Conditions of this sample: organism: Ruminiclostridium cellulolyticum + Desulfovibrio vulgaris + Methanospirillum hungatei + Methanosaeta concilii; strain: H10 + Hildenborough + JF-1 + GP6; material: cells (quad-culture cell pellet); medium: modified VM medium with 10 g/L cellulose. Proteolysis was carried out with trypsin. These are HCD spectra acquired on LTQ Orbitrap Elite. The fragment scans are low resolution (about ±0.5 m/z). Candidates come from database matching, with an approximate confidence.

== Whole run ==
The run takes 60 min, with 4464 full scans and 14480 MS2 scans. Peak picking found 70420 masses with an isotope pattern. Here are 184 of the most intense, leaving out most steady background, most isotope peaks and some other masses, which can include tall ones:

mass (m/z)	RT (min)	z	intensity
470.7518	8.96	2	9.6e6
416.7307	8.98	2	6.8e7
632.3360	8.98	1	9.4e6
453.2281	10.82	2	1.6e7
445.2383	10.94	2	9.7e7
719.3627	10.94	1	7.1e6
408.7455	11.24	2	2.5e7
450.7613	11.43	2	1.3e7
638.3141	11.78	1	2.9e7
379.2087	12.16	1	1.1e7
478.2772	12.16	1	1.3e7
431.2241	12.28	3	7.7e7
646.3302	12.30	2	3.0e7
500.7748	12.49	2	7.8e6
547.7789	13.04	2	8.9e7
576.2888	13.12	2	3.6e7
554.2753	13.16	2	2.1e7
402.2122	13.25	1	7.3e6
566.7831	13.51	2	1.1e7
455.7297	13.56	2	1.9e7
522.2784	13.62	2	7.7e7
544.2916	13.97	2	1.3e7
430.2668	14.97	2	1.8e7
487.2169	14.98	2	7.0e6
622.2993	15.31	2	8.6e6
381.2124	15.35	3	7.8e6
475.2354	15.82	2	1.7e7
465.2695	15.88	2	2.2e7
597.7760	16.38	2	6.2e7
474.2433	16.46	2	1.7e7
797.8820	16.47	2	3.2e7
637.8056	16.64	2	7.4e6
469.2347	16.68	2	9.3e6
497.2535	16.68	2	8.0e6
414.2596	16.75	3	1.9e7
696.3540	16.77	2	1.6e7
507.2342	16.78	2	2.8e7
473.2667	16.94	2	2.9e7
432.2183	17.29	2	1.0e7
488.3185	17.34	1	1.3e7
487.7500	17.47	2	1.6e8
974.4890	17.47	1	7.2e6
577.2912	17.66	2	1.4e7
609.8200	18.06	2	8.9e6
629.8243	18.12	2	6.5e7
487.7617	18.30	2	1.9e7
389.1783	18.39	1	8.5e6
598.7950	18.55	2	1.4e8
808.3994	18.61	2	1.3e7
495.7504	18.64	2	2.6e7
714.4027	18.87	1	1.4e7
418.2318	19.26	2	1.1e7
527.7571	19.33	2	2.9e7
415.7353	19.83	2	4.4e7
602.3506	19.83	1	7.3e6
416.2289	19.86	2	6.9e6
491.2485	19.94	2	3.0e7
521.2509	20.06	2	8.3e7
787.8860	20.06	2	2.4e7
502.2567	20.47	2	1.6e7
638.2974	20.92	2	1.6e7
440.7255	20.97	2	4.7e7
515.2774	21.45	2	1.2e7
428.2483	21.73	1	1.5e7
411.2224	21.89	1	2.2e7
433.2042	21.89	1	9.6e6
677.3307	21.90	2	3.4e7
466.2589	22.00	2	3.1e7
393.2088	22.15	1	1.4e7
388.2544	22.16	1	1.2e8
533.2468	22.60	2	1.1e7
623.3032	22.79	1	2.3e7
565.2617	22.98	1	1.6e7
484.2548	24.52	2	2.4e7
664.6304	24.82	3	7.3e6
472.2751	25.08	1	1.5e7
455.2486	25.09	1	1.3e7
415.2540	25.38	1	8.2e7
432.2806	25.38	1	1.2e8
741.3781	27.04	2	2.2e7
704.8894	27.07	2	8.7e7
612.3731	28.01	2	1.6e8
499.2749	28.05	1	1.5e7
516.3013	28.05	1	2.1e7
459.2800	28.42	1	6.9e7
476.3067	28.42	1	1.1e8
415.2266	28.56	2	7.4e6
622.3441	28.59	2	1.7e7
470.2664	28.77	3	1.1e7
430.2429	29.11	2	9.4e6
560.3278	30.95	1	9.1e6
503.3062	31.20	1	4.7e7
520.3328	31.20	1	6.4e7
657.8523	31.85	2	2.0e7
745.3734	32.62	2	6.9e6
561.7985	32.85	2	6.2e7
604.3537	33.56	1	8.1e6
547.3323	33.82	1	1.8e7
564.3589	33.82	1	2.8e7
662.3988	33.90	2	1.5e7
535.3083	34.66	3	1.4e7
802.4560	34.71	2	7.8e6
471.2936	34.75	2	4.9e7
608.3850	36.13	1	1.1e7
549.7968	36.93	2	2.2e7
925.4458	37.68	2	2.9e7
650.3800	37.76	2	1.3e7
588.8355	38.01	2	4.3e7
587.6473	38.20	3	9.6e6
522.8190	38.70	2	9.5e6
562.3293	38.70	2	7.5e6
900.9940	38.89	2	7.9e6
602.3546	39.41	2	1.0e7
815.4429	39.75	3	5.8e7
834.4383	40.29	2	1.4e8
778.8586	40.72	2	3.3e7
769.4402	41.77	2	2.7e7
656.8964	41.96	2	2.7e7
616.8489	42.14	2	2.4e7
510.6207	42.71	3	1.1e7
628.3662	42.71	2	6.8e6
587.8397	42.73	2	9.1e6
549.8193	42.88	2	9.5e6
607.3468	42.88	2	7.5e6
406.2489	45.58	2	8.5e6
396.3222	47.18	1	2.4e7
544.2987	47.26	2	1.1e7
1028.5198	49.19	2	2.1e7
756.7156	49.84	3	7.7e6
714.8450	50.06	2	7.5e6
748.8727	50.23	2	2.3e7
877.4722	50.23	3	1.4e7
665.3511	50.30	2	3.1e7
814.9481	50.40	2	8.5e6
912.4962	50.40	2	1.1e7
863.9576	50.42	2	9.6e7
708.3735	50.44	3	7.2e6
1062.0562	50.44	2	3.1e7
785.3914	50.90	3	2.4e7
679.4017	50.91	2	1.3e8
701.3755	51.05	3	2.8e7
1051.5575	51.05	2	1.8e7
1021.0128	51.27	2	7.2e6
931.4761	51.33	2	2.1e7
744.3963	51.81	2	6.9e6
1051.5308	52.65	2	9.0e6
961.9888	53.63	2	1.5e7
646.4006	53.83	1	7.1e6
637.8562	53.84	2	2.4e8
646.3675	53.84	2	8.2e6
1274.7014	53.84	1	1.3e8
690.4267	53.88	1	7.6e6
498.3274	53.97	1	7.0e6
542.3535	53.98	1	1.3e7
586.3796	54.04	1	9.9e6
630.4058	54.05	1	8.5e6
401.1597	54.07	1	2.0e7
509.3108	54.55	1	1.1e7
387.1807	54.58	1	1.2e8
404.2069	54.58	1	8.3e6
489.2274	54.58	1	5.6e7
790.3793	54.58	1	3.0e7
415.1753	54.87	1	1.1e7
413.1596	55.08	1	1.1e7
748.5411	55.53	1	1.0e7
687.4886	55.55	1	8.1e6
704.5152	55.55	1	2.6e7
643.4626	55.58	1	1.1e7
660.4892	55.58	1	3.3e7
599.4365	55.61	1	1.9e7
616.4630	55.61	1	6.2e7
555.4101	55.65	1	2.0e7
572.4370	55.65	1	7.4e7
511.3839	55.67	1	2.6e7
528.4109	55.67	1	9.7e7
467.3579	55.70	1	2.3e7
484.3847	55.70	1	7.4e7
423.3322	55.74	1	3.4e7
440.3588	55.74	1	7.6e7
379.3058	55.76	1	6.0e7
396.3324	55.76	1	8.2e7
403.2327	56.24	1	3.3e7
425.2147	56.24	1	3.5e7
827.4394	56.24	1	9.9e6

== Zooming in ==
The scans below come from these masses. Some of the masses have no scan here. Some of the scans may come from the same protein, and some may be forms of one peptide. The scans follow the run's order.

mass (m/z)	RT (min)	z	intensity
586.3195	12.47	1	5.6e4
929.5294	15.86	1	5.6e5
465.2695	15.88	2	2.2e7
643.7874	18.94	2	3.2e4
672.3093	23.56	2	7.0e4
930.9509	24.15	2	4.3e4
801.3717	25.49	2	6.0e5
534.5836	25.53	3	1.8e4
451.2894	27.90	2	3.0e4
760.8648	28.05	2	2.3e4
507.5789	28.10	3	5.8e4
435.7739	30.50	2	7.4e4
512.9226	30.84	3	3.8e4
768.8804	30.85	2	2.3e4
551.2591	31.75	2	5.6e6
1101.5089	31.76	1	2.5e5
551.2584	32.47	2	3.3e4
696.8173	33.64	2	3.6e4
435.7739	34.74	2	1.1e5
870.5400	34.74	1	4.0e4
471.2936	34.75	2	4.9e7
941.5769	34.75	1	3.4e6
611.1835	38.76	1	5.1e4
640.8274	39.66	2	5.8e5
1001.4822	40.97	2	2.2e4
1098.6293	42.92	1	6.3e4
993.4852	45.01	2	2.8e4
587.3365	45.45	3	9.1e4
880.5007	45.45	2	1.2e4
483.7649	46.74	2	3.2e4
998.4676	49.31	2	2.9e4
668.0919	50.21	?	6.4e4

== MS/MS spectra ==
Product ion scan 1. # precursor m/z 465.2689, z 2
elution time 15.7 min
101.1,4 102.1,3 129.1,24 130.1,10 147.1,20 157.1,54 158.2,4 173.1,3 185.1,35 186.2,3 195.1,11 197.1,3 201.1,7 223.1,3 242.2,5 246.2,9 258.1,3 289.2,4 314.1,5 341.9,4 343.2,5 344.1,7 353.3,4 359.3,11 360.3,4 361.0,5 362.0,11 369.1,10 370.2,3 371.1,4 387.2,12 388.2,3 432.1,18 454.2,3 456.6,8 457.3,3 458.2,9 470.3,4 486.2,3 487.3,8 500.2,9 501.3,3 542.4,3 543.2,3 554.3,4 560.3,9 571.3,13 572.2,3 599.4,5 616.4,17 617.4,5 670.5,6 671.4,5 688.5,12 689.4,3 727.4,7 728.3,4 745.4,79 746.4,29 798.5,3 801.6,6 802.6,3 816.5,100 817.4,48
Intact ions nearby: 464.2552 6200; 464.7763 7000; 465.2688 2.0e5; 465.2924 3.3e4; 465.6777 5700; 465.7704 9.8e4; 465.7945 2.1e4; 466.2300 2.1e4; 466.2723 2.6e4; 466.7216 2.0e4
Suggested sequence: IAEEQIVK [99%]
From: Outer membrane efflux protein (Ccel_3395, B8I1P8)
Fragment assignments: 816.5 [y_7], 745.4 [y_6], 157.1 [a_2], 817.4 [y_7 M+1], 185.1 [b_2], 746.4 [y_6 M+1], 129.1 [y_1-H2O], 147.1 [y_1], 616.4 [y_5], 571.3 [b_5], 359.3 [y_3], 246.2 [y_2], 487.3 [y_4], 456.6 [parent-H2O++], 727.4 [y_6-H2O], 599.4 [y_5-NH3], 617.4 [y_5 M+1], 314.1 [b_3], 360.3 [y_3 M+1], 554.3 [b_5-NH3], 470.3 [y_4-NH3], 798.5 [y_7-H2O], 572.2 [b_5 M+1]

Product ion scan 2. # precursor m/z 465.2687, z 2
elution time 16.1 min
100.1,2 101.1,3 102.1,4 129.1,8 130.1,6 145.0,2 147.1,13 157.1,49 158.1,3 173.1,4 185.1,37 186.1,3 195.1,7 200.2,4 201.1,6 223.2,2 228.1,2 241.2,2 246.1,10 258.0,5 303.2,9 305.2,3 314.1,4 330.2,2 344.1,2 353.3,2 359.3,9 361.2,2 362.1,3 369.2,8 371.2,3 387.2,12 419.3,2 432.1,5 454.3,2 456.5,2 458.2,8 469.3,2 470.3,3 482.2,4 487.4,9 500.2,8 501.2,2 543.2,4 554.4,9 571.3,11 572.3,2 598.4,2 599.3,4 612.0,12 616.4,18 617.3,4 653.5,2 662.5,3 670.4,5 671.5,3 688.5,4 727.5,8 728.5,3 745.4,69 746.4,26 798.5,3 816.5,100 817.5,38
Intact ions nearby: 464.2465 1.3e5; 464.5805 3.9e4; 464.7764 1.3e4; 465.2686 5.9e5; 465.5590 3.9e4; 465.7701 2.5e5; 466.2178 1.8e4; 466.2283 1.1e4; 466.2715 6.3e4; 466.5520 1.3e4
The same precursor as scan 1 and at about the same time. The peaks in common include scan 1's b_5, y_1, y_2, y_3, y_4, y_5, y_6 and y_7.
Suggested sequence: IAEEQIVK [99%]
From: Outer membrane efflux protein (Ccel_3395, B8I1P8)
Fragment assignments: 816.5 [y_7], 745.4 [y_6], 157.1 [a_2], 817.5 [y_7 M+1], 185.1 [b_2], 746.4 [y_6 M+1], 616.4 [y_5], 147.1 [y_1], 571.3 [b_5], 246.1 [y_2], 359.3 [y_3], 487.4 [y_4], 129.1 [y_1-H2O], 727.5 [y_6-H2O], 617.3 [y_5 M+1], 314.1 [b_3], 543.2 [a_5], 599.3 [y_5-NH3], 470.3 [y_4-NH3], 798.5 [y_7-H2O], 572.3 [b_5 M+1], 228.1 [y_2-H2O], 469.3 [y_4-H2O], 598.4 [y_5-H2O]

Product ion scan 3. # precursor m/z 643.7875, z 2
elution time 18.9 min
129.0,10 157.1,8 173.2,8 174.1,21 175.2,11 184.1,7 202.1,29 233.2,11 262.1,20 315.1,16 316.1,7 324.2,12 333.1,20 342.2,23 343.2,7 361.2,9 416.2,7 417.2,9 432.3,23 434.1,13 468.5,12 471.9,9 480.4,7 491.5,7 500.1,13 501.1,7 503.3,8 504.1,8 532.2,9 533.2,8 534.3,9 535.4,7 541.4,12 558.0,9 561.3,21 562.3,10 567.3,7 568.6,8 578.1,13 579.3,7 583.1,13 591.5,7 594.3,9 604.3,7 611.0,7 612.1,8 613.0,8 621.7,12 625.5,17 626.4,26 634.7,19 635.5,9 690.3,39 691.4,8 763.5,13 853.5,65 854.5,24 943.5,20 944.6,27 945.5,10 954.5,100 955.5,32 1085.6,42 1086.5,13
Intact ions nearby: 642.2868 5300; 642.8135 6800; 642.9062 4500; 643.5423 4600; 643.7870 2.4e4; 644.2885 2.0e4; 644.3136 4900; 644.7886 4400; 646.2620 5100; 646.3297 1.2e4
Suggested sequence: NSMTYEEAVSR [99%]
From: Dephospho-CoA kinase (coaE, B8I3Y6)
Fragment assignments: 954.5 [y_8], 853.5 [y_7], 1085.6 [y_9], 690.3 [y_6], 955.5 [y_8 M+1], 202.1 [b_2], 854.5 [y_7 M+1], 432.3 [y_4], 561.3 [y_5], 174.1 [a_2], 333.1 [b_3], 262.1 [y_2], 634.7 [parent-H2O++], 315.1 [b_3-H2O], 1086.5 [y_9 M+1], 434.1 [b_4], 175.2 [y_1], 562.3 [y_5 M+1], 361.2 [y_3], 417.2 [b_4-NH3], 691.4 [y_6 M+1], 157.1 [y_1-H2O], 416.2 [b_4-H2O], 184.1 [b_2-H2O]

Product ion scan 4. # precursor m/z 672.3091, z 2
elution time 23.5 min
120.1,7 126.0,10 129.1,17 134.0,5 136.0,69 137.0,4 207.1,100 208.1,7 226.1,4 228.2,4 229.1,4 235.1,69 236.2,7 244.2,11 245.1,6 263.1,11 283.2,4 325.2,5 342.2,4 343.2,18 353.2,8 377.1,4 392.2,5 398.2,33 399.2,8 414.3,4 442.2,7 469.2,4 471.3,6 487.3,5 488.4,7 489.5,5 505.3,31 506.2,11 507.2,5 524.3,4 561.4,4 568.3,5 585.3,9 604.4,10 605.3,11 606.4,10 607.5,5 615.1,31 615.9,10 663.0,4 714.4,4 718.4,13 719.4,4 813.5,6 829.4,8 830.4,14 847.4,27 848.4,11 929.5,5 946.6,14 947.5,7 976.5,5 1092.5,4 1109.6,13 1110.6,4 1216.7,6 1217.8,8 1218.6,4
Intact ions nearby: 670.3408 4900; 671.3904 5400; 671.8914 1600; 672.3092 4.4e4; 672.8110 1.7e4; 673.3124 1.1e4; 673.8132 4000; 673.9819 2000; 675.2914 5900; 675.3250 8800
Suggested sequence: SFYVENVKNED [99%]
From: Heat shock protein Hsp20 (Ccel_2938, B8I8D2)
Fragment assignments: 207.1 [a_2], 235.1 [b_2], 136.0 [Y immonium], 398.2 [b_3], 505.3 [y_4], 847.4 [y_7], 946.6 [y_8], 830.4 [y_7-NH3], 718.4 [y_6], 1109.6 [y_9], 263.1 [y_2], 848.4 [y_7 M+1], 506.2 [y_4 M+1], 604.4 [y_5], 829.4 [y_7-H2O], 399.2 [b_3 M+1], 120.1 [F immonium], 947.5 [y_8 M+1], 134.0 [y_1], 929.5 [y_8-NH3], 487.3 [y_4-H2O], 1092.5 [y_9-NH3], 719.4 [y_6 M+1], 377.1 [y_3], 1110.6 [y_9 M+1], 469.2 [a_4]

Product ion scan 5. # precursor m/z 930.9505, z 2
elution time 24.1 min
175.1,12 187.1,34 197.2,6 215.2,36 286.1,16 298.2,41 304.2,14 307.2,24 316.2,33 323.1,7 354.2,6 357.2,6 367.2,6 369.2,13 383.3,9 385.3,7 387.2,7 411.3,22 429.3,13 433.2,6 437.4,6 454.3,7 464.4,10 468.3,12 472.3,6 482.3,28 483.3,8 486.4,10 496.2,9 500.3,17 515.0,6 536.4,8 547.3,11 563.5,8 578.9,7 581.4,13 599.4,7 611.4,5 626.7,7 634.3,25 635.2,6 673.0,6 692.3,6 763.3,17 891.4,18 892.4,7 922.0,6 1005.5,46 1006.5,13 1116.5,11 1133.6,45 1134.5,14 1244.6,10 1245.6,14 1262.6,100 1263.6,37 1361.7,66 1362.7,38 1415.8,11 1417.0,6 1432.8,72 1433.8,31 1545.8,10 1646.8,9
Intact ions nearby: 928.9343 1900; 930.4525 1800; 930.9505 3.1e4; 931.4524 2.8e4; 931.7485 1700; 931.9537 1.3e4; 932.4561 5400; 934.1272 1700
Suggested sequence: TLTIAVEQNQESNEER [99%]
From: Heat shock protein Hsp20 (Ccel_2938, B8I8D2)
Fragment assignments: 1262.6 [y_10], 1432.8 [y_12], 1361.7 [y_11], 1005.5 [y_8], 1133.6 [y_9], 298.2 [b_3-H2O], 1362.7 [y_11 M+1], 1263.6 [y_10 M+1], 215.2 [b_2], 187.1 [a_2], 316.2 [b_3], 1433.8 [y_12 M+1], 482.3 [b_5-H2O], 634.3 [y_5], 411.3 [b_4-H2O], 891.4 [y_7], 763.3 [y_6], 500.3 [b_5], 286.1 [y_2-H2O], 304.2 [y_2], 1245.6 [y_10-NH3], 1134.5 [y_9 M+1], 581.4 [b_6-H2O], 1006.5 [y_8 M+1], 429.3 [b_4], 175.1 [y_1], 1116.5 [y_9-NH3], 547.3 [y_4], 1244.6 [y_10-H2O], 1545.8 [y_13], 1646.8 [y_14], 599.4 [b_6], 892.4 [y_7 M+1], 922.0 [parent-H2O++], 472.3 [a_5], 197.2 [b_2-H2O], 433.2 [y_3], 635.2 [y_5 M+1]

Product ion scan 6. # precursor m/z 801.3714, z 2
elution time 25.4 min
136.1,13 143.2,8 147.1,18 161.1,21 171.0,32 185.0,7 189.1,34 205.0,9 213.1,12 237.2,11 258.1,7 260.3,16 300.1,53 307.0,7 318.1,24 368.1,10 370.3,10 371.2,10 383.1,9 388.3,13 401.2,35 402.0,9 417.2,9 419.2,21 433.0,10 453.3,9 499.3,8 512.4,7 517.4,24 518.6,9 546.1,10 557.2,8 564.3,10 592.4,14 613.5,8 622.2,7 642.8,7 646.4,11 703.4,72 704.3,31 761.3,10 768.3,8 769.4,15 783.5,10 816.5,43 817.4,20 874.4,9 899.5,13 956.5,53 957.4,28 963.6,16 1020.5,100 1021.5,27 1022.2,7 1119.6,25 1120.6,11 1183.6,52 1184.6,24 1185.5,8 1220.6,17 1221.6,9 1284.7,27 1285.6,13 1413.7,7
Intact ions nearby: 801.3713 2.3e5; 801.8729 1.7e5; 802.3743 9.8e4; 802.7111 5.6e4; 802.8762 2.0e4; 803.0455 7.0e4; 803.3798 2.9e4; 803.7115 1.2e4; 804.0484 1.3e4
Suggested sequence: TSETYGM[Oxidation]IGEEQLK [99%]
From: D-3-phosphoglycerate dehydrogenase (Ccel_1189, B8I0H1)
Fragment assignments: 1020.5 [y_9], 703.4 [y_6], 956.5 [b_9], 300.1 [b_3-H2O], 1183.6 [y_10], 816.5 [y_7], 401.2 [b_4-H2O], 189.1 [b_2], 171.0 [b_2-H2O], 704.3 [y_6 M+1], 957.4 [b_9 M+1], 1021.5 [y_9 M+1], 1284.7 [y_11], 318.1 [b_3], 517.4 [y_4], 1184.6 [y_10 M+1], 419.2 [b_4], 161.1 [a_2], 817.4 [y_7 M+1], 147.1 [y_1], 260.3 [y_2], 963.6 [y_8], 592.4 [y_10++], 1285.6 [y_11 M+1], 899.5 [b_8], 388.3 [y_3], 136.1 [Y immonium], 646.4 [y_5], 371.2 [y_3-NH3], 370.3 [y_3-H2O], 564.3 [b_5-H2O], 402.0 [b_4-H2O M+1], 768.3 [b_7-H2O], 499.3 [y_4-H2O], 642.8 [y_11++], 622.2 [b_6-NH3], 1413.7 [y_12]

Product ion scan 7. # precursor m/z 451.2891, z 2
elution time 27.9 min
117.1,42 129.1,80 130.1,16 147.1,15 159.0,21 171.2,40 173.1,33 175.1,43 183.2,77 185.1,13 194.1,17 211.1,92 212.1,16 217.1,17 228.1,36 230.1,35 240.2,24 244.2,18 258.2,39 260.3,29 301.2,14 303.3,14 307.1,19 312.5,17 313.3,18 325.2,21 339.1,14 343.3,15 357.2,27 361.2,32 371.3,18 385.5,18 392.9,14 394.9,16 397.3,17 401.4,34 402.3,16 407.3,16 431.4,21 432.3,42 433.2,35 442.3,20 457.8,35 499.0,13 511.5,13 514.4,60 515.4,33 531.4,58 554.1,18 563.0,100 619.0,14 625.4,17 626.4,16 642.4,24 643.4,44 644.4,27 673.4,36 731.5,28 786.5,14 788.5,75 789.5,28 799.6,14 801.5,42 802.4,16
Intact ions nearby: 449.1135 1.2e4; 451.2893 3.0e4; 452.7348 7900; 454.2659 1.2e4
Suggested sequence: IGSIVATKL [99%]
From: D-3-phosphoglycerate dehydrogenase (Ccel_1189, B8I0H1)
Fragment assignments: 788.5 [y_8], 531.4 [y_5], 432.3 [y_4], 171.2 [b_2], 258.2 [b_3], 230.1 [a_3], 361.2 [y_3], 260.3 [y_2], 731.5 [y_7], 789.5 [y_8 M+1], 240.2 [b_3-H2O], 642.4 [b_7], 371.3 [b_4], 394.9 [y_8++], 343.3 [y_3-H2O or a_4]

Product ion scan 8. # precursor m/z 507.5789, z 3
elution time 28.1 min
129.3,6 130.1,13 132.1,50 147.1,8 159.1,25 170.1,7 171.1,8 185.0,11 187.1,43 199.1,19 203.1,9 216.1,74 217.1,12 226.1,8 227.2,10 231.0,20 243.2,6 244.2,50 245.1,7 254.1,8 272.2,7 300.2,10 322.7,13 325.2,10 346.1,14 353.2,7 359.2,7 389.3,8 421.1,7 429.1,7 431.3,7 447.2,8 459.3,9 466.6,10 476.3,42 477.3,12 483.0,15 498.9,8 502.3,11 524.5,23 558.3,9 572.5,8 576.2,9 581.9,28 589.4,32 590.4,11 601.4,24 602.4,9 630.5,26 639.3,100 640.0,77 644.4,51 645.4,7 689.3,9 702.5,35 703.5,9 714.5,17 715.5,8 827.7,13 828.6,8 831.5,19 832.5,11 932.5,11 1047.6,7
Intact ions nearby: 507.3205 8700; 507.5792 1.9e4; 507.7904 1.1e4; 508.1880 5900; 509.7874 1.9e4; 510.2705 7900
Suggested sequence: GWDDDTELISNKK [99%]
From: Outer membrane efflux protein (Ccel_3395, B8I1P8)
Fragment assignments: 639.3 [y_11++], 216.1 [a_2], 244.2 [b_2], 476.3 [y_4], 702.5 [y_6], 589.4 [y_5], 581.9 [y_10++], 630.5 [y_11-H2O++], 159.1 [W immonium], 524.5 [y_9++], 831.5 [y_7], 130.1 [y_1-NH3], 477.3 [y_4 M+1], 932.5 [y_8 or b_8], 832.5 [y_7 M+1], 590.4 [y_5 M+1], 466.6 [b_8++ or y_8++], 703.5 [y_6 M+1], 459.3 [y_4-NH3], 226.1 [b_2-H2O], 147.1 [y_1], 389.3 [y_3], 1047.6 [y_9], 359.2 [b_3]

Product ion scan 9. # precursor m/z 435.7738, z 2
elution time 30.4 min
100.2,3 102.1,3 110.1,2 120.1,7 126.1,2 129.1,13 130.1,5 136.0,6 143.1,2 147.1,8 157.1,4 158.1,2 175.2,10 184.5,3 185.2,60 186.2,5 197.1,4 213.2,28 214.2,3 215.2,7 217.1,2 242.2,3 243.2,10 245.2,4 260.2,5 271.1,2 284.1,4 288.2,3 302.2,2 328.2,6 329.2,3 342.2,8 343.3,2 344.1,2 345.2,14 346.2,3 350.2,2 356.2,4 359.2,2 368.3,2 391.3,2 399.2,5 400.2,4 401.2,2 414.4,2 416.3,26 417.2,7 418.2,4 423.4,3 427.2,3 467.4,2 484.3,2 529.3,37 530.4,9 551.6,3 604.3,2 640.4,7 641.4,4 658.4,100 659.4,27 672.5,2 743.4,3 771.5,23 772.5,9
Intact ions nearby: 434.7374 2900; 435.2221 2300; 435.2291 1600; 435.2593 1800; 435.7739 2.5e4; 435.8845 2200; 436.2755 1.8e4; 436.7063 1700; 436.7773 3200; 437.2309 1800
Suggested sequence: VLELAGIR [99%]
From: Small ribosomal subunit protein uS5 (rpsE, B8I7Z6)
Fragment assignments: 658.4 [y_6], 185.2 [a_2], 529.3 [y_5], 213.2 [b_2], 659.4 [y_6 M+1], 416.3 [y_4], 771.5 [y_7], 345.2 [y_3], 175.2 [y_1], 530.4 [y_5 M+1], 772.5 [y_7 M+1], 342.2 [b_3], 640.4 [y_6-H2O], 417.2 [y_4 M+1], 328.2 [y_3-NH3], 399.2 [y_4-NH3], 157.1 [y_1-H2O], 288.2 [y_2]

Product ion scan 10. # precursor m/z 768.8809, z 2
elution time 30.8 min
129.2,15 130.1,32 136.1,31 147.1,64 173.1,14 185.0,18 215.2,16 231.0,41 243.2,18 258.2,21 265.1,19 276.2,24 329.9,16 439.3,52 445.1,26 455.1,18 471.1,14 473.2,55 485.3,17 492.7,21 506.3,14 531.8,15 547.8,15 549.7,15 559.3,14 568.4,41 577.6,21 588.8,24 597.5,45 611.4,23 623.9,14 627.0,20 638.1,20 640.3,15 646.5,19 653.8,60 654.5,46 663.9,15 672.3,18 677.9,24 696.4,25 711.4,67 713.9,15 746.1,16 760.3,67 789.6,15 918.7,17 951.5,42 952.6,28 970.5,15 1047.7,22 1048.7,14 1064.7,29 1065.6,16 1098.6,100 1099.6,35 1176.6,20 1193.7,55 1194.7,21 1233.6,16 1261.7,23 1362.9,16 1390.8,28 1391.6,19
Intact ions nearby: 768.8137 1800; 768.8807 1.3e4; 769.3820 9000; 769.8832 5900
Suggested sequence: DDIEINRLEYEK [99%]
From: Outer membrane efflux protein (Ccel_3395, B8I1P8)
Fragment assignments: 1098.6 [b_9], 711.4 [y_11++], 760.3 [parent-H2O++], 147.1 [y_1], 653.8 [y_10++], 473.2 [b_4], 1193.7 [y_9], 439.3 [y_3], 597.5 [y_9++], 951.5 [y_7], 568.4 [y_4], 231.0 [b_2], 1099.6 [b_9 M+1], 130.1 [y_1-NH3], 136.1 [Y immonium], 1064.7 [y_8], 952.6 [y_7 M+1], 276.2 [y_2], 1261.7 [b_10], 1194.7 [y_9 M+1], 258.2 [y_2-H2O], 1176.6 [y_9-NH3], 485.3 [b_8++], 1065.6 [y_8 M+1], 1233.6 [a_10], 129.2 [y_1-H2O]

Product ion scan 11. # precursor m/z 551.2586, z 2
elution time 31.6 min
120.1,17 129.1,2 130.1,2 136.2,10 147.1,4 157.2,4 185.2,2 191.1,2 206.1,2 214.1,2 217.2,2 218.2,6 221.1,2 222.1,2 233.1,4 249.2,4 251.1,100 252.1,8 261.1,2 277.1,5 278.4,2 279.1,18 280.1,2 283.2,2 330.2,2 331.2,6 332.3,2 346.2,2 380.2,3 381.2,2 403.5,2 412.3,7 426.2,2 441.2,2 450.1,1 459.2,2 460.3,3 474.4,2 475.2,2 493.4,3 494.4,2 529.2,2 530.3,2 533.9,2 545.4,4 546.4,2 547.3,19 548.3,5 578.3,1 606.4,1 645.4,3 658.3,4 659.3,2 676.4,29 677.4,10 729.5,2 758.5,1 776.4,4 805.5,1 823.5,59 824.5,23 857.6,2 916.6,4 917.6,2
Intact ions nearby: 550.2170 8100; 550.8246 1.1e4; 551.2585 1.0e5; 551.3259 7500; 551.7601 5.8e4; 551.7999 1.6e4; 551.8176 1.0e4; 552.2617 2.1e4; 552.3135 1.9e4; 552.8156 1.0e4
Suggested sequence: DYFESELAK [99%]
From: Aspartate--ammonia ligase (asnA, B8I6R1)
Fragment assignments: 251.1 [a_2], 823.5 [y_7], 676.4 [y_6], 824.5 [y_7 M+1], 547.3 [y_5], 279.1 [b_2], 120.1 [F immonium], 136.2 [Y immonium], 677.4 [y_6 M+1], 412.3 [y_7++], 218.2 [y_2], 331.2 [y_3], 548.3 [y_5 M+1], 147.1 [y_1], 658.3 [y_6-H2O], 460.3 [y_4], 129.1 [y_1-H2O], 530.3 [y_5-NH3], 261.1 [b_2-H2O]

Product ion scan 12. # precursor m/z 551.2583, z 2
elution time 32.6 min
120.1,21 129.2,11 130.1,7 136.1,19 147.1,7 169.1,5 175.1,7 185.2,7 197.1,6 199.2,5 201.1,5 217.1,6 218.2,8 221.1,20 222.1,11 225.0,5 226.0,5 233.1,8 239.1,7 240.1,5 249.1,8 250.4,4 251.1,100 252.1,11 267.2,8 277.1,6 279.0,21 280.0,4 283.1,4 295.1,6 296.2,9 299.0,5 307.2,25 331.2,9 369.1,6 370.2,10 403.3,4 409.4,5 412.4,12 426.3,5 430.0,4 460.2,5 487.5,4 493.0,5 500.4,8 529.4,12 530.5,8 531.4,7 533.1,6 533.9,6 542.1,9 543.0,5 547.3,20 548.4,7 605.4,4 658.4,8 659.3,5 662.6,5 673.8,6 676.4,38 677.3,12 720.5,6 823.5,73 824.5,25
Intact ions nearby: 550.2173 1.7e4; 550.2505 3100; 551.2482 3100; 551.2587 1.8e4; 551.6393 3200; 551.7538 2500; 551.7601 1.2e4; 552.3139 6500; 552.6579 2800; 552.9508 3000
Same precursor as scan 11. The peaks in common include scan 11's b_2, y_1, y_2, y_3, y_5, y_6, y_7 and y_7++.
Suggested sequence: DYFESELAK [99%]
From: Aspartate--ammonia ligase (asnA, B8I6R1)
Fragment assignments: 251.1 [a_2], 823.5 [y_7], 676.4 [y_6], 824.5 [y_7 M+1], 120.1 [F immonium], 279.0 [b_2], 547.3 [y_5], 136.1 [Y immonium], 677.3 [y_6 M+1], 412.4 [y_7++], 129.2 [y_1-H2O], 331.2 [y_3], 658.4 [y_6-H2O], 218.2 [y_2], 548.4 [y_5 M+1], 147.1 [y_1], 201.1 [y_2-NH3]

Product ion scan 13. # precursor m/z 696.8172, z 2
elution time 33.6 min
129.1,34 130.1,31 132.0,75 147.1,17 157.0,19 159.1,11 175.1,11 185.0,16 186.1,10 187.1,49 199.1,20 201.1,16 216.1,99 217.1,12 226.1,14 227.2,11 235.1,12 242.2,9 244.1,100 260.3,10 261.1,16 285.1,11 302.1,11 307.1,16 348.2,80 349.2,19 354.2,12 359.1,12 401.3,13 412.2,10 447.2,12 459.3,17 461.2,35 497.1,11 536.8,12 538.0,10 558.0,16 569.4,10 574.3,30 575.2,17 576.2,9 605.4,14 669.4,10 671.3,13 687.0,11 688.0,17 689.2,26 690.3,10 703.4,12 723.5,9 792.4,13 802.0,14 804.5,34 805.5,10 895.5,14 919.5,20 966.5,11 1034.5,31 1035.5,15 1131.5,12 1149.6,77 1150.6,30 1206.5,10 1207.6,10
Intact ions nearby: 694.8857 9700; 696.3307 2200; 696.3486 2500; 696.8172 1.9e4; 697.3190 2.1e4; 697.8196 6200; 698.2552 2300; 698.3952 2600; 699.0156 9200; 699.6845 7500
Relative to scan 8, the neutral mass is about 128.10 Da lighter. Recurring here: scan 8's b_2, b_3 and y_1. Moved by the same mass: scan 8's y_3 to 261.1 (y_2 here), y_4 to 348.2 (y_3 here), y_5 to 461.2 (y_4 here), y_6 to 574.3 (y_5 here), y_7 to 703.4 (y_6 here).
Suggested sequence: GWDDDTELISNK [99%]
From: Outer membrane efflux protein (Ccel_3395, B8I1P8)
Fragment assignments: 244.1 [b_2], 216.1 [a_2], 348.2 [y_3], 1149.6 [y_10], 461.2 [y_4], 804.5 [y_7], 129.1 [y_1-H2O], 1034.5 [y_9], 574.3 [y_5], 1150.6 [y_10 M+1], 919.5 [y_8], 147.1 [y_1], 688.0 [parent-H2O++], 261.1 [y_2], 1035.5 [y_9 M+1], 226.1 [b_2-H2O], 359.1 [b_3], 703.4 [y_6], 1131.5 [y_10-H2O], 159.1 [W immonium], 805.5 [y_7 M+1]

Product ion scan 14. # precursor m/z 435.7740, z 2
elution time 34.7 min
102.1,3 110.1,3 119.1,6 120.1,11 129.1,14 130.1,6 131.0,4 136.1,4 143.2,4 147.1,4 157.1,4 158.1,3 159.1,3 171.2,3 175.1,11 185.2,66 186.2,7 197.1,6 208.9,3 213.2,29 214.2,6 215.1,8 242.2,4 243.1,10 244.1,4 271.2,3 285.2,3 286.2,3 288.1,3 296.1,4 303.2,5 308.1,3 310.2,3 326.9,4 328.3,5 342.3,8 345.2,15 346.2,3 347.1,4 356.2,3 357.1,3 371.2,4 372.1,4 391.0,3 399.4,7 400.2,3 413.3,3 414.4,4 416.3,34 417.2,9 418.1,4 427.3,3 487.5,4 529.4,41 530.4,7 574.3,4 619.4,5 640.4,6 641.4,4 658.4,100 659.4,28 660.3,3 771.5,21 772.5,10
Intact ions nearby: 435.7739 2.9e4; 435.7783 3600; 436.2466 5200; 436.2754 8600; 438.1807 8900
Same precursor as scan 9, but 4 min later. Shared peaks include that scan's b_2, b_3, y_1, y_3, y_4, y_5, y_6 and y_7.
Suggested sequence: VLELAGIR [99%]
From: Small ribosomal subunit protein uS5 (rpsE, B8I7Z6)
Fragment assignments: 658.4 [y_6], 185.2 [a_2], 529.4 [y_5], 416.3 [y_4], 213.2 [b_2], 659.4 [y_6 M+1], 771.5 [y_7], 345.2 [y_3], 175.1 [y_1], 772.5 [y_7 M+1], 417.2 [y_4 M+1], 342.3 [b_3], 530.4 [y_5 M+1], 640.4 [y_6-H2O], 271.2 [y_2-NH3]

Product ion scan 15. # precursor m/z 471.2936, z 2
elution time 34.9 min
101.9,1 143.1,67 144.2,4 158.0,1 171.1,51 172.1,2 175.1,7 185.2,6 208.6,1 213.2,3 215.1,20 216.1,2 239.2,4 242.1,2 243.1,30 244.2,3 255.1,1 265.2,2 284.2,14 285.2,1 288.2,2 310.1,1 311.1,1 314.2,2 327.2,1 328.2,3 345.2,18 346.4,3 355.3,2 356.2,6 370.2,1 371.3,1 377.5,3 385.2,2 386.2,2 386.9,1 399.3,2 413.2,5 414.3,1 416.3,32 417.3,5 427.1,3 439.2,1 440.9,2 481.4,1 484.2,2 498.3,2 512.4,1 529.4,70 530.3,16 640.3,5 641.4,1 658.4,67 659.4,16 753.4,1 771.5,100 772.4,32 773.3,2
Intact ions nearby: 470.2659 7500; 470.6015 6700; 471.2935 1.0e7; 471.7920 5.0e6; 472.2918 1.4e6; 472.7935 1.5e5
Against scan 14, the neutral mass is about 71.04 Da heavier. Recurring here: scan 14's y_1, y_3, y_4, y_5, y_6 and y_7. Moved by the same mass: that scan's b_2 to 284.2 (b_3 here), b_3 to 413.2 (b_4 here).
Suggested sequence: AVLELAGIR [99%]
From: Small ribosomal subunit protein uS5 (rpsE, B8I7Z6)
Fragment assignments: 771.5 [y_7], 529.4 [y_5], 143.1 [a_2], 658.4 [y_6], 171.1 [b_2], 416.3 [y_4], 772.4 [y_7 M+1], 345.2 [y_3], 659.4 [y_6 M+1], 530.3 [y_5 M+1], 284.2 [b_3], 175.1 [y_1], 413.2 [b_4], 417.3 [y_4 M+1], 640.3 [y_6-H2O], 328.2 [y_3-NH3], 385.2 [a_4], 288.2 [y_2], 399.3 [y_4-NH3], 265.2 [y_5++], 414.3 [b_4 M+1]

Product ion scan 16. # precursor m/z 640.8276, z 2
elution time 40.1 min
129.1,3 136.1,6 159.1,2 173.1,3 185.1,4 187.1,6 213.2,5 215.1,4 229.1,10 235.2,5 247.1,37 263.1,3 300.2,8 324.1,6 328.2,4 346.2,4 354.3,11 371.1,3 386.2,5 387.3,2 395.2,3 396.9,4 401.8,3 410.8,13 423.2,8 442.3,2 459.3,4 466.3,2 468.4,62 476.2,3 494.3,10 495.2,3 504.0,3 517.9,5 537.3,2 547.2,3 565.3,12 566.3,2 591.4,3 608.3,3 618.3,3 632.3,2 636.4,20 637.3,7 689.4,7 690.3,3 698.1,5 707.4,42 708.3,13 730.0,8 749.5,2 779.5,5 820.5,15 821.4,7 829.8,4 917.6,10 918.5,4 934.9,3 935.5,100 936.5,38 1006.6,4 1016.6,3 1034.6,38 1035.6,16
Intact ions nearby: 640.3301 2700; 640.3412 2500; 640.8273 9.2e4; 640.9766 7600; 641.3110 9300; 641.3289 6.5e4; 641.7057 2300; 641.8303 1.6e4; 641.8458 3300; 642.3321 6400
Suggested sequence: EGHVAAAALDVLD [99%]
From: D-3-phosphoglycerate dehydrogenase (Ccel_1189, B8I0H1)
Fragment assignments: 935.5 [b_10], 468.4 [b_10++], 707.4 [b_8], 936.5 [b_10 M+1], 1034.6 [b_11], 247.1 [y_2], 636.4 [b_7], 1035.6 [b_11 M+1], 820.5 [b_9], 708.3 [b_8 M+1], 410.8 [b_9++], 565.3 [b_6], 354.3 [b_8++], 917.6 [b_10-H2O], 494.3 [b_5], 229.1 [y_2-H2O], 423.2 [b_4], 821.4 [b_9 M+1], 689.4 [b_8-H2O], 637.3 [b_7 M+1], 187.1 [b_2], 324.1 [b_3], 328.2 [y_3-H2O], 346.2 [y_3], 918.5 [b_10-H2O M+1], 547.2 [b_6-H2O], 618.3 [b_7-H2O], 395.2 [a_4], 690.3 [b_8-H2O M+1], 476.2 [b_5-H2O], 608.3 [a_7], 1016.6 [b_11-H2O], 495.2 [b_5 M+1], 566.3 [b_6 M+1], 466.3 [a_5], 159.1 [a_2], 537.3 [a_6]

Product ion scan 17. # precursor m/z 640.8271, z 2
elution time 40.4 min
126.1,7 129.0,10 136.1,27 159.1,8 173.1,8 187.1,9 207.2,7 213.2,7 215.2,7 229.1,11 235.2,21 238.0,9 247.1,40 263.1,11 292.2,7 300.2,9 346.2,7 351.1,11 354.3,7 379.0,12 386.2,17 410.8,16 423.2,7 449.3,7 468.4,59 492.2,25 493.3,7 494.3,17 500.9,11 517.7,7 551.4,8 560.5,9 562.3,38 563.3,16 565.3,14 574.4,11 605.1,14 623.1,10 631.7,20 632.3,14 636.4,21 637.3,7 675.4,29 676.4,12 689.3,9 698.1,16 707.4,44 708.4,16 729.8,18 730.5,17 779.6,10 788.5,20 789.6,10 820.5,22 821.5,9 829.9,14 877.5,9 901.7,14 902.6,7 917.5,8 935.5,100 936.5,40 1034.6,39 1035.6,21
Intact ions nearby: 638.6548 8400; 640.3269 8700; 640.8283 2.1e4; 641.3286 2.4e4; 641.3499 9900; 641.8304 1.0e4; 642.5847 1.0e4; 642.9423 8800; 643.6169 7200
Same precursor as scan 16 and at about the same time. Recurring here: that scan's b_8++, b_9, b_9++, b_10, b_10++, b_11, y_2 and y_3.
Suggested sequence: EGHVAAAALDVLD [98%]
From: D-3-phosphoglycerate dehydrogenase (Ccel_1189, B8I0H1)
Fragment assignments: 935.5 [b_10], 468.4 [b_10++], 707.4 [b_8], 936.5 [b_10 M+1], 247.1 [y_2], 1034.6 [b_11], 820.5 [b_9], 636.4 [b_7], 1035.6 [b_11 M+1], 494.3 [b_5], 708.4 [b_8 M+1], 410.8 [b_9++], 565.3 [b_6], 229.1 [y_2-H2O], 574.4 [y_5], 187.1 [b_2], 689.3 [b_8-H2O], 821.5 [b_9 M+1], 917.5 [b_10-H2O], 159.1 [a_2], 354.3 [b_8++], 637.3 [b_7 M+1], 346.2 [y_3], 423.2 [b_4]

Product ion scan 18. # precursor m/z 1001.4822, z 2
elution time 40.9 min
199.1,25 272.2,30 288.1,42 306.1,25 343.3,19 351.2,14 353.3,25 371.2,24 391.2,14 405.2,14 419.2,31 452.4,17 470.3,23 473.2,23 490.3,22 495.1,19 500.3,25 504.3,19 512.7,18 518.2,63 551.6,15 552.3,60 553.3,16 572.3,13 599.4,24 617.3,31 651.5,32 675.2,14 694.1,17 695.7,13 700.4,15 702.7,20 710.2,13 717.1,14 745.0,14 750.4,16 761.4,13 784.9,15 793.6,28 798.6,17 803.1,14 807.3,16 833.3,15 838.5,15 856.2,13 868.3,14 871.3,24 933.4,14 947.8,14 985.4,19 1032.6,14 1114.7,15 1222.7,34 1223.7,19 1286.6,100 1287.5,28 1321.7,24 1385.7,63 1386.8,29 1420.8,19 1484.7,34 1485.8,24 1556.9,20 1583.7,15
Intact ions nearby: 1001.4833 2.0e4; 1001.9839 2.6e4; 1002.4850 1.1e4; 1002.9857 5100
Suggested sequence: FSALVVVGDENGYVGSGM[Oxidation]GK [99%]
From: Small ribosomal subunit protein uS5 (rpsE, B8I7Z6)
Fragment assignments: 1286.6 [y_13], 1385.7 [y_14], 518.2 [b_5], 552.3 [y_6], 288.1 [b_3-H2O], 1484.7 [y_15], 651.5 [y_7], 419.2 [b_4], 617.3 [b_6], 1386.8 [y_14 M+1], 1287.5 [y_13 M+1], 500.3 [b_5-H2O], 306.1 [b_3], 871.3 [y_9], 599.4 [b_6-H2O], 1485.8 [y_15 M+1], 490.3 [a_5], 985.4 [y_10], 495.1 [y_5], 553.3 [y_6 M+1], 1583.7 [y_16], 1114.7 [y_11 or b_11-NH3], 351.2 [y_3], 391.2 [a_4 or y_4-NH3]

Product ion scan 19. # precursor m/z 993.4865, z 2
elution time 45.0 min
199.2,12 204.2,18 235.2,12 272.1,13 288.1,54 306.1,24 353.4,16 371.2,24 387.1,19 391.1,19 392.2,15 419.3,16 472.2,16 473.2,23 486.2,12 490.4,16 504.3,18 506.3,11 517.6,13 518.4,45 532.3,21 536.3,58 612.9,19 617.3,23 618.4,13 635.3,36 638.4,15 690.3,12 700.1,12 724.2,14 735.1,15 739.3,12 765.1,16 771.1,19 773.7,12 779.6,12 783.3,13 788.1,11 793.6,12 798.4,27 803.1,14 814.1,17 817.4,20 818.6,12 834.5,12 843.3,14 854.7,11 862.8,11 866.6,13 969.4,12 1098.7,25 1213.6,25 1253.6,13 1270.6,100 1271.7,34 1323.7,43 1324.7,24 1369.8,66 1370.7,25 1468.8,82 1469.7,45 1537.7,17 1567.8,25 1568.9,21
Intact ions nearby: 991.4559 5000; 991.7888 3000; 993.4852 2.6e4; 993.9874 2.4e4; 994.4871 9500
Relative to scan 18, this peptide measures about 15.99 Da lighter. Recurring here: scan 18's b_3, b_4 and b_5. Moved by the same mass: that scan's y_6 to 536.3, y_7 to 635.3, y_10 to 969.4, y_13 to 1270.6, y_14 to 1369.8.
Suggested sequence: FSALVVVGDENGYVGSGMGK [99%]
From: Small ribosomal subunit protein uS5 (rpsE, B8I7Z6)
Fragment assignments: 1270.6 [y_13], 1468.8 [y_15], 1369.8 [y_14], 536.3 [y_6], 288.1 [b_3-H2O], 1469.7 [y_15 M+1], 518.4 [b_5], 1323.7 [a_13], 635.3 [y_7], 1271.7 [y_13 M+1], 798.4 [y_8], 1567.8 [y_16], 1098.7 [y_11], 1213.6 [y_12], 1370.7 [y_14 M+1], 306.1 [b_3], 617.3 [b_6 or y_7-H2O], 1568.9 [y_16 M+1], 204.2 [y_2], 419.3 [b_4], 490.4 [a_5], 735.1 [y_15++], 1253.6 [y_13-NH3], 235.2 [b_2], 773.7 [b_8], 969.4 [y_10]

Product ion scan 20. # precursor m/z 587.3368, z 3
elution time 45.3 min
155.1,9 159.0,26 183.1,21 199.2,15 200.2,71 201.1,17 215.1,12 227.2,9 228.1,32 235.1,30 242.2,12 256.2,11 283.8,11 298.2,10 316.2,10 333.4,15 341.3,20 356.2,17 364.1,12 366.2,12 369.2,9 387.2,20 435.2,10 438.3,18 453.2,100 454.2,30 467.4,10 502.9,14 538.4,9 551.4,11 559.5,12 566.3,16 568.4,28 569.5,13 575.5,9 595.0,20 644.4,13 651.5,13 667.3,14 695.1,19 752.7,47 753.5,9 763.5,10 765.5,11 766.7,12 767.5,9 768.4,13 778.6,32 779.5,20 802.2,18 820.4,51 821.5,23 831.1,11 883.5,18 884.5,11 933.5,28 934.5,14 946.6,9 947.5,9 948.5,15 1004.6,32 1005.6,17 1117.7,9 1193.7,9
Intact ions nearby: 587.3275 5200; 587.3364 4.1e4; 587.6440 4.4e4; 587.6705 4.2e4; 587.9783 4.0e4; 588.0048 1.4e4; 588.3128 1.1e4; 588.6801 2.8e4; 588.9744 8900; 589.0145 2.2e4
Suggested sequence: NLIKVPLVDTTIPHEA [99%]
From: Small ribosomal subunit protein uS5 (rpsE, B8I7Z6)
Fragment assignments: 453.2 [y_4], 200.2 [a_2], 778.6 [b_7], 228.1 [b_2], 454.2 [y_4 M+1], 235.1 [b_4++], 568.4 [b_5], 779.5 [b_7 M+1], 341.3 [b_3], 883.5 [y_8], 356.2 [y_3], 566.3 [y_5], 333.4 [b_6++], 667.3 [y_6], 569.5 [b_5 M+1], 768.4 [y_7], 884.5 [y_8 M+1], 283.8 [y_5++], 551.4 [b_5-NH3], 435.2 [y_4-H2O], 227.2 [y_4++], 538.4 [b_10-H2O++]

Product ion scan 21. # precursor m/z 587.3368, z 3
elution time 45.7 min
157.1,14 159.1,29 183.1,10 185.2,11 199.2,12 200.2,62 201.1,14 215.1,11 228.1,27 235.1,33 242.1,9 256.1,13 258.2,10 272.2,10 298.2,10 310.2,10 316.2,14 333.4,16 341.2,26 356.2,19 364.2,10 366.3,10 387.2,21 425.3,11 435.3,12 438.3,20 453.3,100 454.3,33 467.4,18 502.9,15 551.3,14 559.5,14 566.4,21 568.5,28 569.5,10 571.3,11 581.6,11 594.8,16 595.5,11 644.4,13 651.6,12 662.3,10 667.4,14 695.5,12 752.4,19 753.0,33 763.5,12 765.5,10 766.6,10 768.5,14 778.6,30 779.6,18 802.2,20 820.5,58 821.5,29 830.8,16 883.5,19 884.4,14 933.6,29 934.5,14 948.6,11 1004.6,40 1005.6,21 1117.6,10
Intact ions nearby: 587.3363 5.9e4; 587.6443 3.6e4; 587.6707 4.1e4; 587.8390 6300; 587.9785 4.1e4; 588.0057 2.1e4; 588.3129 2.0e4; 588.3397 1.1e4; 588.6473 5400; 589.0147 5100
The same precursor as scan 20 and at about the same time. The peaks in common include that scan's b_6++, b_7, y_3, y_4, y_5, y_6, y_7 and y_8.
Suggested sequence: NLIKVPLVDTTIPHEA [99%]
From: Small ribosomal subunit protein uS5 (rpsE, B8I7Z6)
Fragment assignments: 453.3 [y_4], 200.2 [a_2], 235.1 [b_4++], 454.3 [y_4 M+1], 778.6 [b_7], 568.5 [b_5], 228.1 [b_2], 341.2 [b_3], 566.4 [y_5], 356.2 [y_3], 883.5 [y_8], 779.6 [b_7 M+1], 333.4 [b_6++], 667.4 [y_6], 884.4 [y_8 M+1], 768.5 [y_7], 435.3 [y_4-H2O], 581.6 [parent-H2O+++], 569.5 [b_5 M+1]

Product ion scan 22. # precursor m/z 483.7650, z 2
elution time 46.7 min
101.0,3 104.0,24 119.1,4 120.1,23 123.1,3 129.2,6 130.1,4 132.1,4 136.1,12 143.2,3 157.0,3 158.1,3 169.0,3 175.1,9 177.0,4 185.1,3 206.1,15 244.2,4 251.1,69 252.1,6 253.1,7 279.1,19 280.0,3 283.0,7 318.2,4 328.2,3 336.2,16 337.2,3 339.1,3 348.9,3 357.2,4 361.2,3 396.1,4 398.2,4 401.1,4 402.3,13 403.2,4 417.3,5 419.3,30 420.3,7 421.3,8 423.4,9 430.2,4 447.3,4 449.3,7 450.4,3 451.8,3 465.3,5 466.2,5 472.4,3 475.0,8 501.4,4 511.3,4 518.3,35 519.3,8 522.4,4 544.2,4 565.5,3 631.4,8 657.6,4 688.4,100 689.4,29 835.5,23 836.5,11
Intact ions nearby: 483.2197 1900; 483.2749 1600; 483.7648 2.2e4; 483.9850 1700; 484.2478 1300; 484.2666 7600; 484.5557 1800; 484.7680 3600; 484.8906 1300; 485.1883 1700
Suggested sequence: MFGIVPFR [99%]
From: Heat shock protein Hsp20 (Ccel_2938, B8I8D2)
Fragment assignments: 688.4 [y_6], 251.1 [a_2], 518.3 [y_4], 419.3 [y_3], 689.4 [y_6 M+1], 835.5 [y_7], 120.1 [F immonium], 279.1 [b_2], 336.2 [b_3], 402.3 [y_3-NH3], 836.5 [y_7 M+1], 175.1 [y_1], 421.3 [a_4], 519.3 [y_4 M+1], 631.4 [y_5], 420.3 [y_3 M+1], 449.3 [b_4], 318.2 [b_3-H2O], 403.2 [y_3-NH3 M+1], 158.1 [y_1-NH3]

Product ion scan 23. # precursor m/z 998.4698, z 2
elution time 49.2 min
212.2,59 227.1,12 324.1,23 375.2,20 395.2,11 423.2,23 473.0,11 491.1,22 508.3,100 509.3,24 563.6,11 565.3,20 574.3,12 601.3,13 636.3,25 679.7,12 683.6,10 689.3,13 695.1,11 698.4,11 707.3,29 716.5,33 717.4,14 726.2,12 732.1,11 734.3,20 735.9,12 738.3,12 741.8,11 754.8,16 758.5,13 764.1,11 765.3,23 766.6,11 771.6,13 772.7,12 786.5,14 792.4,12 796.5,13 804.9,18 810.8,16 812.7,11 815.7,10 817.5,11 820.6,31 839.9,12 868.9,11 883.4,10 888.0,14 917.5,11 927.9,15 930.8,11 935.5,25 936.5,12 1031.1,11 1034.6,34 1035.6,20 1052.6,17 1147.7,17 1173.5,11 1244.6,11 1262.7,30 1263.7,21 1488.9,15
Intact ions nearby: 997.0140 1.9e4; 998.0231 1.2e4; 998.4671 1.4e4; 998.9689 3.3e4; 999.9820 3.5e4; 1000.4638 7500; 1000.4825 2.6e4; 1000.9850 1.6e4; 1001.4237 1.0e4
Compared with scan 16, this peptide measures about 715.28 Da heavier. Shared peaks include scan 16's b_3, b_4, b_6, b_7, b_8, b_9, b_10 and b_11.
Suggested sequence: EGHVAAAALDVLDPEPNYD [99%]
From: D-3-phosphoglycerate dehydrogenase (Ccel_1189, B8I0H1)
Fragment assignments: 508.3 [y_4], 1034.6 [b_11], 820.6 [b_9], 1262.7 [b_13], 707.3 [b_8], 636.3 [b_7], 935.5 [b_10], 509.3 [y_4 M+1], 423.2 [b_4], 324.1 [b_3], 1263.7 [b_13 M+1], 565.3 [b_6], 734.3 [y_6], 1035.6 [b_11 M+1], 1147.7 [b_12], 1488.9 [b_15], 689.3 [b_8-H2O], 936.5 [b_10 M+1], 1244.6 [b_13-H2O], 917.5 [b_10-H2O], 395.2 [a_4]

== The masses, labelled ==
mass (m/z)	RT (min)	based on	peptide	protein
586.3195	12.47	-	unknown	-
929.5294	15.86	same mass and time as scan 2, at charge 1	IAEEQIVK	Outer membrane efflux protein (B8I1P8)
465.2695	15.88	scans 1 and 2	IAEEQIVK	Outer membrane efflux protein (B8I1P8)
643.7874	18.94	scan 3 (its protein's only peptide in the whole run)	NSMTYEEAVSR	coaE (rests on one peptide)
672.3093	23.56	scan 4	SFYVENVKNED	Heat shock protein Hsp20 (B8I8D2)
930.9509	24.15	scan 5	TLTIAVEQNQESNEER	Heat shock protein Hsp20 (B8I8D2)
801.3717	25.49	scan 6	TSETYGM[Oxidation]IGEEQLK	D-3-phosphoglycerate dehydrogenase (B8I0H1)
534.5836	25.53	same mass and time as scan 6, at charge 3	TSETYGM[Oxidation]IGEEQLK	D-3-phosphoglycerate dehydrogenase (B8I0H1)
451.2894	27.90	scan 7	IGSIVATKL	D-3-phosphoglycerate dehydrogenase (B8I0H1)
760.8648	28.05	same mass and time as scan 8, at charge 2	GWDDDTELISNKK	Outer membrane efflux protein (B8I1P8)
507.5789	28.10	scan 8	GWDDDTELISNKK	Outer membrane efflux protein (B8I1P8)
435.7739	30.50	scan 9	VLELAGIR	rpsE
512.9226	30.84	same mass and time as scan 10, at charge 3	DDIEINRLEYEK	Outer membrane efflux protein (B8I1P8)
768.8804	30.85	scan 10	DDIEINRLEYEK	Outer membrane efflux protein (B8I1P8)
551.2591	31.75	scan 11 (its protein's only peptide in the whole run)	DYFESELAK	asnA (rests on one peptide)
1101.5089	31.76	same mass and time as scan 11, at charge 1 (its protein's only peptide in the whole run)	DYFESELAK	asnA (rests on one peptide)
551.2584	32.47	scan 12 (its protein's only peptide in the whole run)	DYFESELAK	asnA (rests on one peptide)
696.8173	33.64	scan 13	GWDDDTELISNK	Outer membrane efflux protein (B8I1P8)
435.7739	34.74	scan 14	VLELAGIR	rpsE
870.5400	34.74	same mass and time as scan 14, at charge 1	VLELAGIR	rpsE
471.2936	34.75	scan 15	AVLELAGIR	rpsE
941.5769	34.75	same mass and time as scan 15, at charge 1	AVLELAGIR	rpsE
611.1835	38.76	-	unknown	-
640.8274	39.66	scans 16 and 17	EGHVAAAALDVLD	D-3-phosphoglycerate dehydrogenase (B8I0H1)
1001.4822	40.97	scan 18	FSALVVVGDENGYVGSGM[Oxidation]GK	rpsE
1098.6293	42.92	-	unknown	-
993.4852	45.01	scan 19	FSALVVVGDENGYVGSGMGK	rpsE
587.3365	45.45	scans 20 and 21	NLIKVPLVDTTIPHEA	rpsE
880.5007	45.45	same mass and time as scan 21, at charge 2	NLIKVPLVDTTIPHEA	rpsE
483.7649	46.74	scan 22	MFGIVPFR	Heat shock protein Hsp20 (B8I8D2)
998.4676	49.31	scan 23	EGHVAAAALDVLDPEPNYD	D-3-phosphoglycerate dehydrogenase (B8I0H1)
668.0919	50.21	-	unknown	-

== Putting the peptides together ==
- Scans 1, 2, 8, 10 and 13: 4 peptides of Outer membrane efflux protein (Ccel_3395, B8I1P8). These scans cover residues 75-87, 223-230 and 300-311 of its 365 residues.
- Scans 4, 5 and 22: 3 peptides of Heat shock protein Hsp20 (Ccel_2938, B8I8D2). These scans cover residues 1-8, 75-90 and 106-116 of its 145 residues.
- Scans 6, 7, 16, 17 and 23: 4 peptides of D-3-phosphoglycerate dehydrogenase (Ccel_1189, B8I0H1). These scans cover residues 151-159, 206-219 and 247-265 of its 535 residues.
- Scans 9, 14, 15, 18, 19, 20 and 21: 4 peptides of Small ribosomal subunit protein uS5 (rpsE, B8I7Z6). These scans cover residues 34-53, 71-86 and 114-122 of its 167 residues.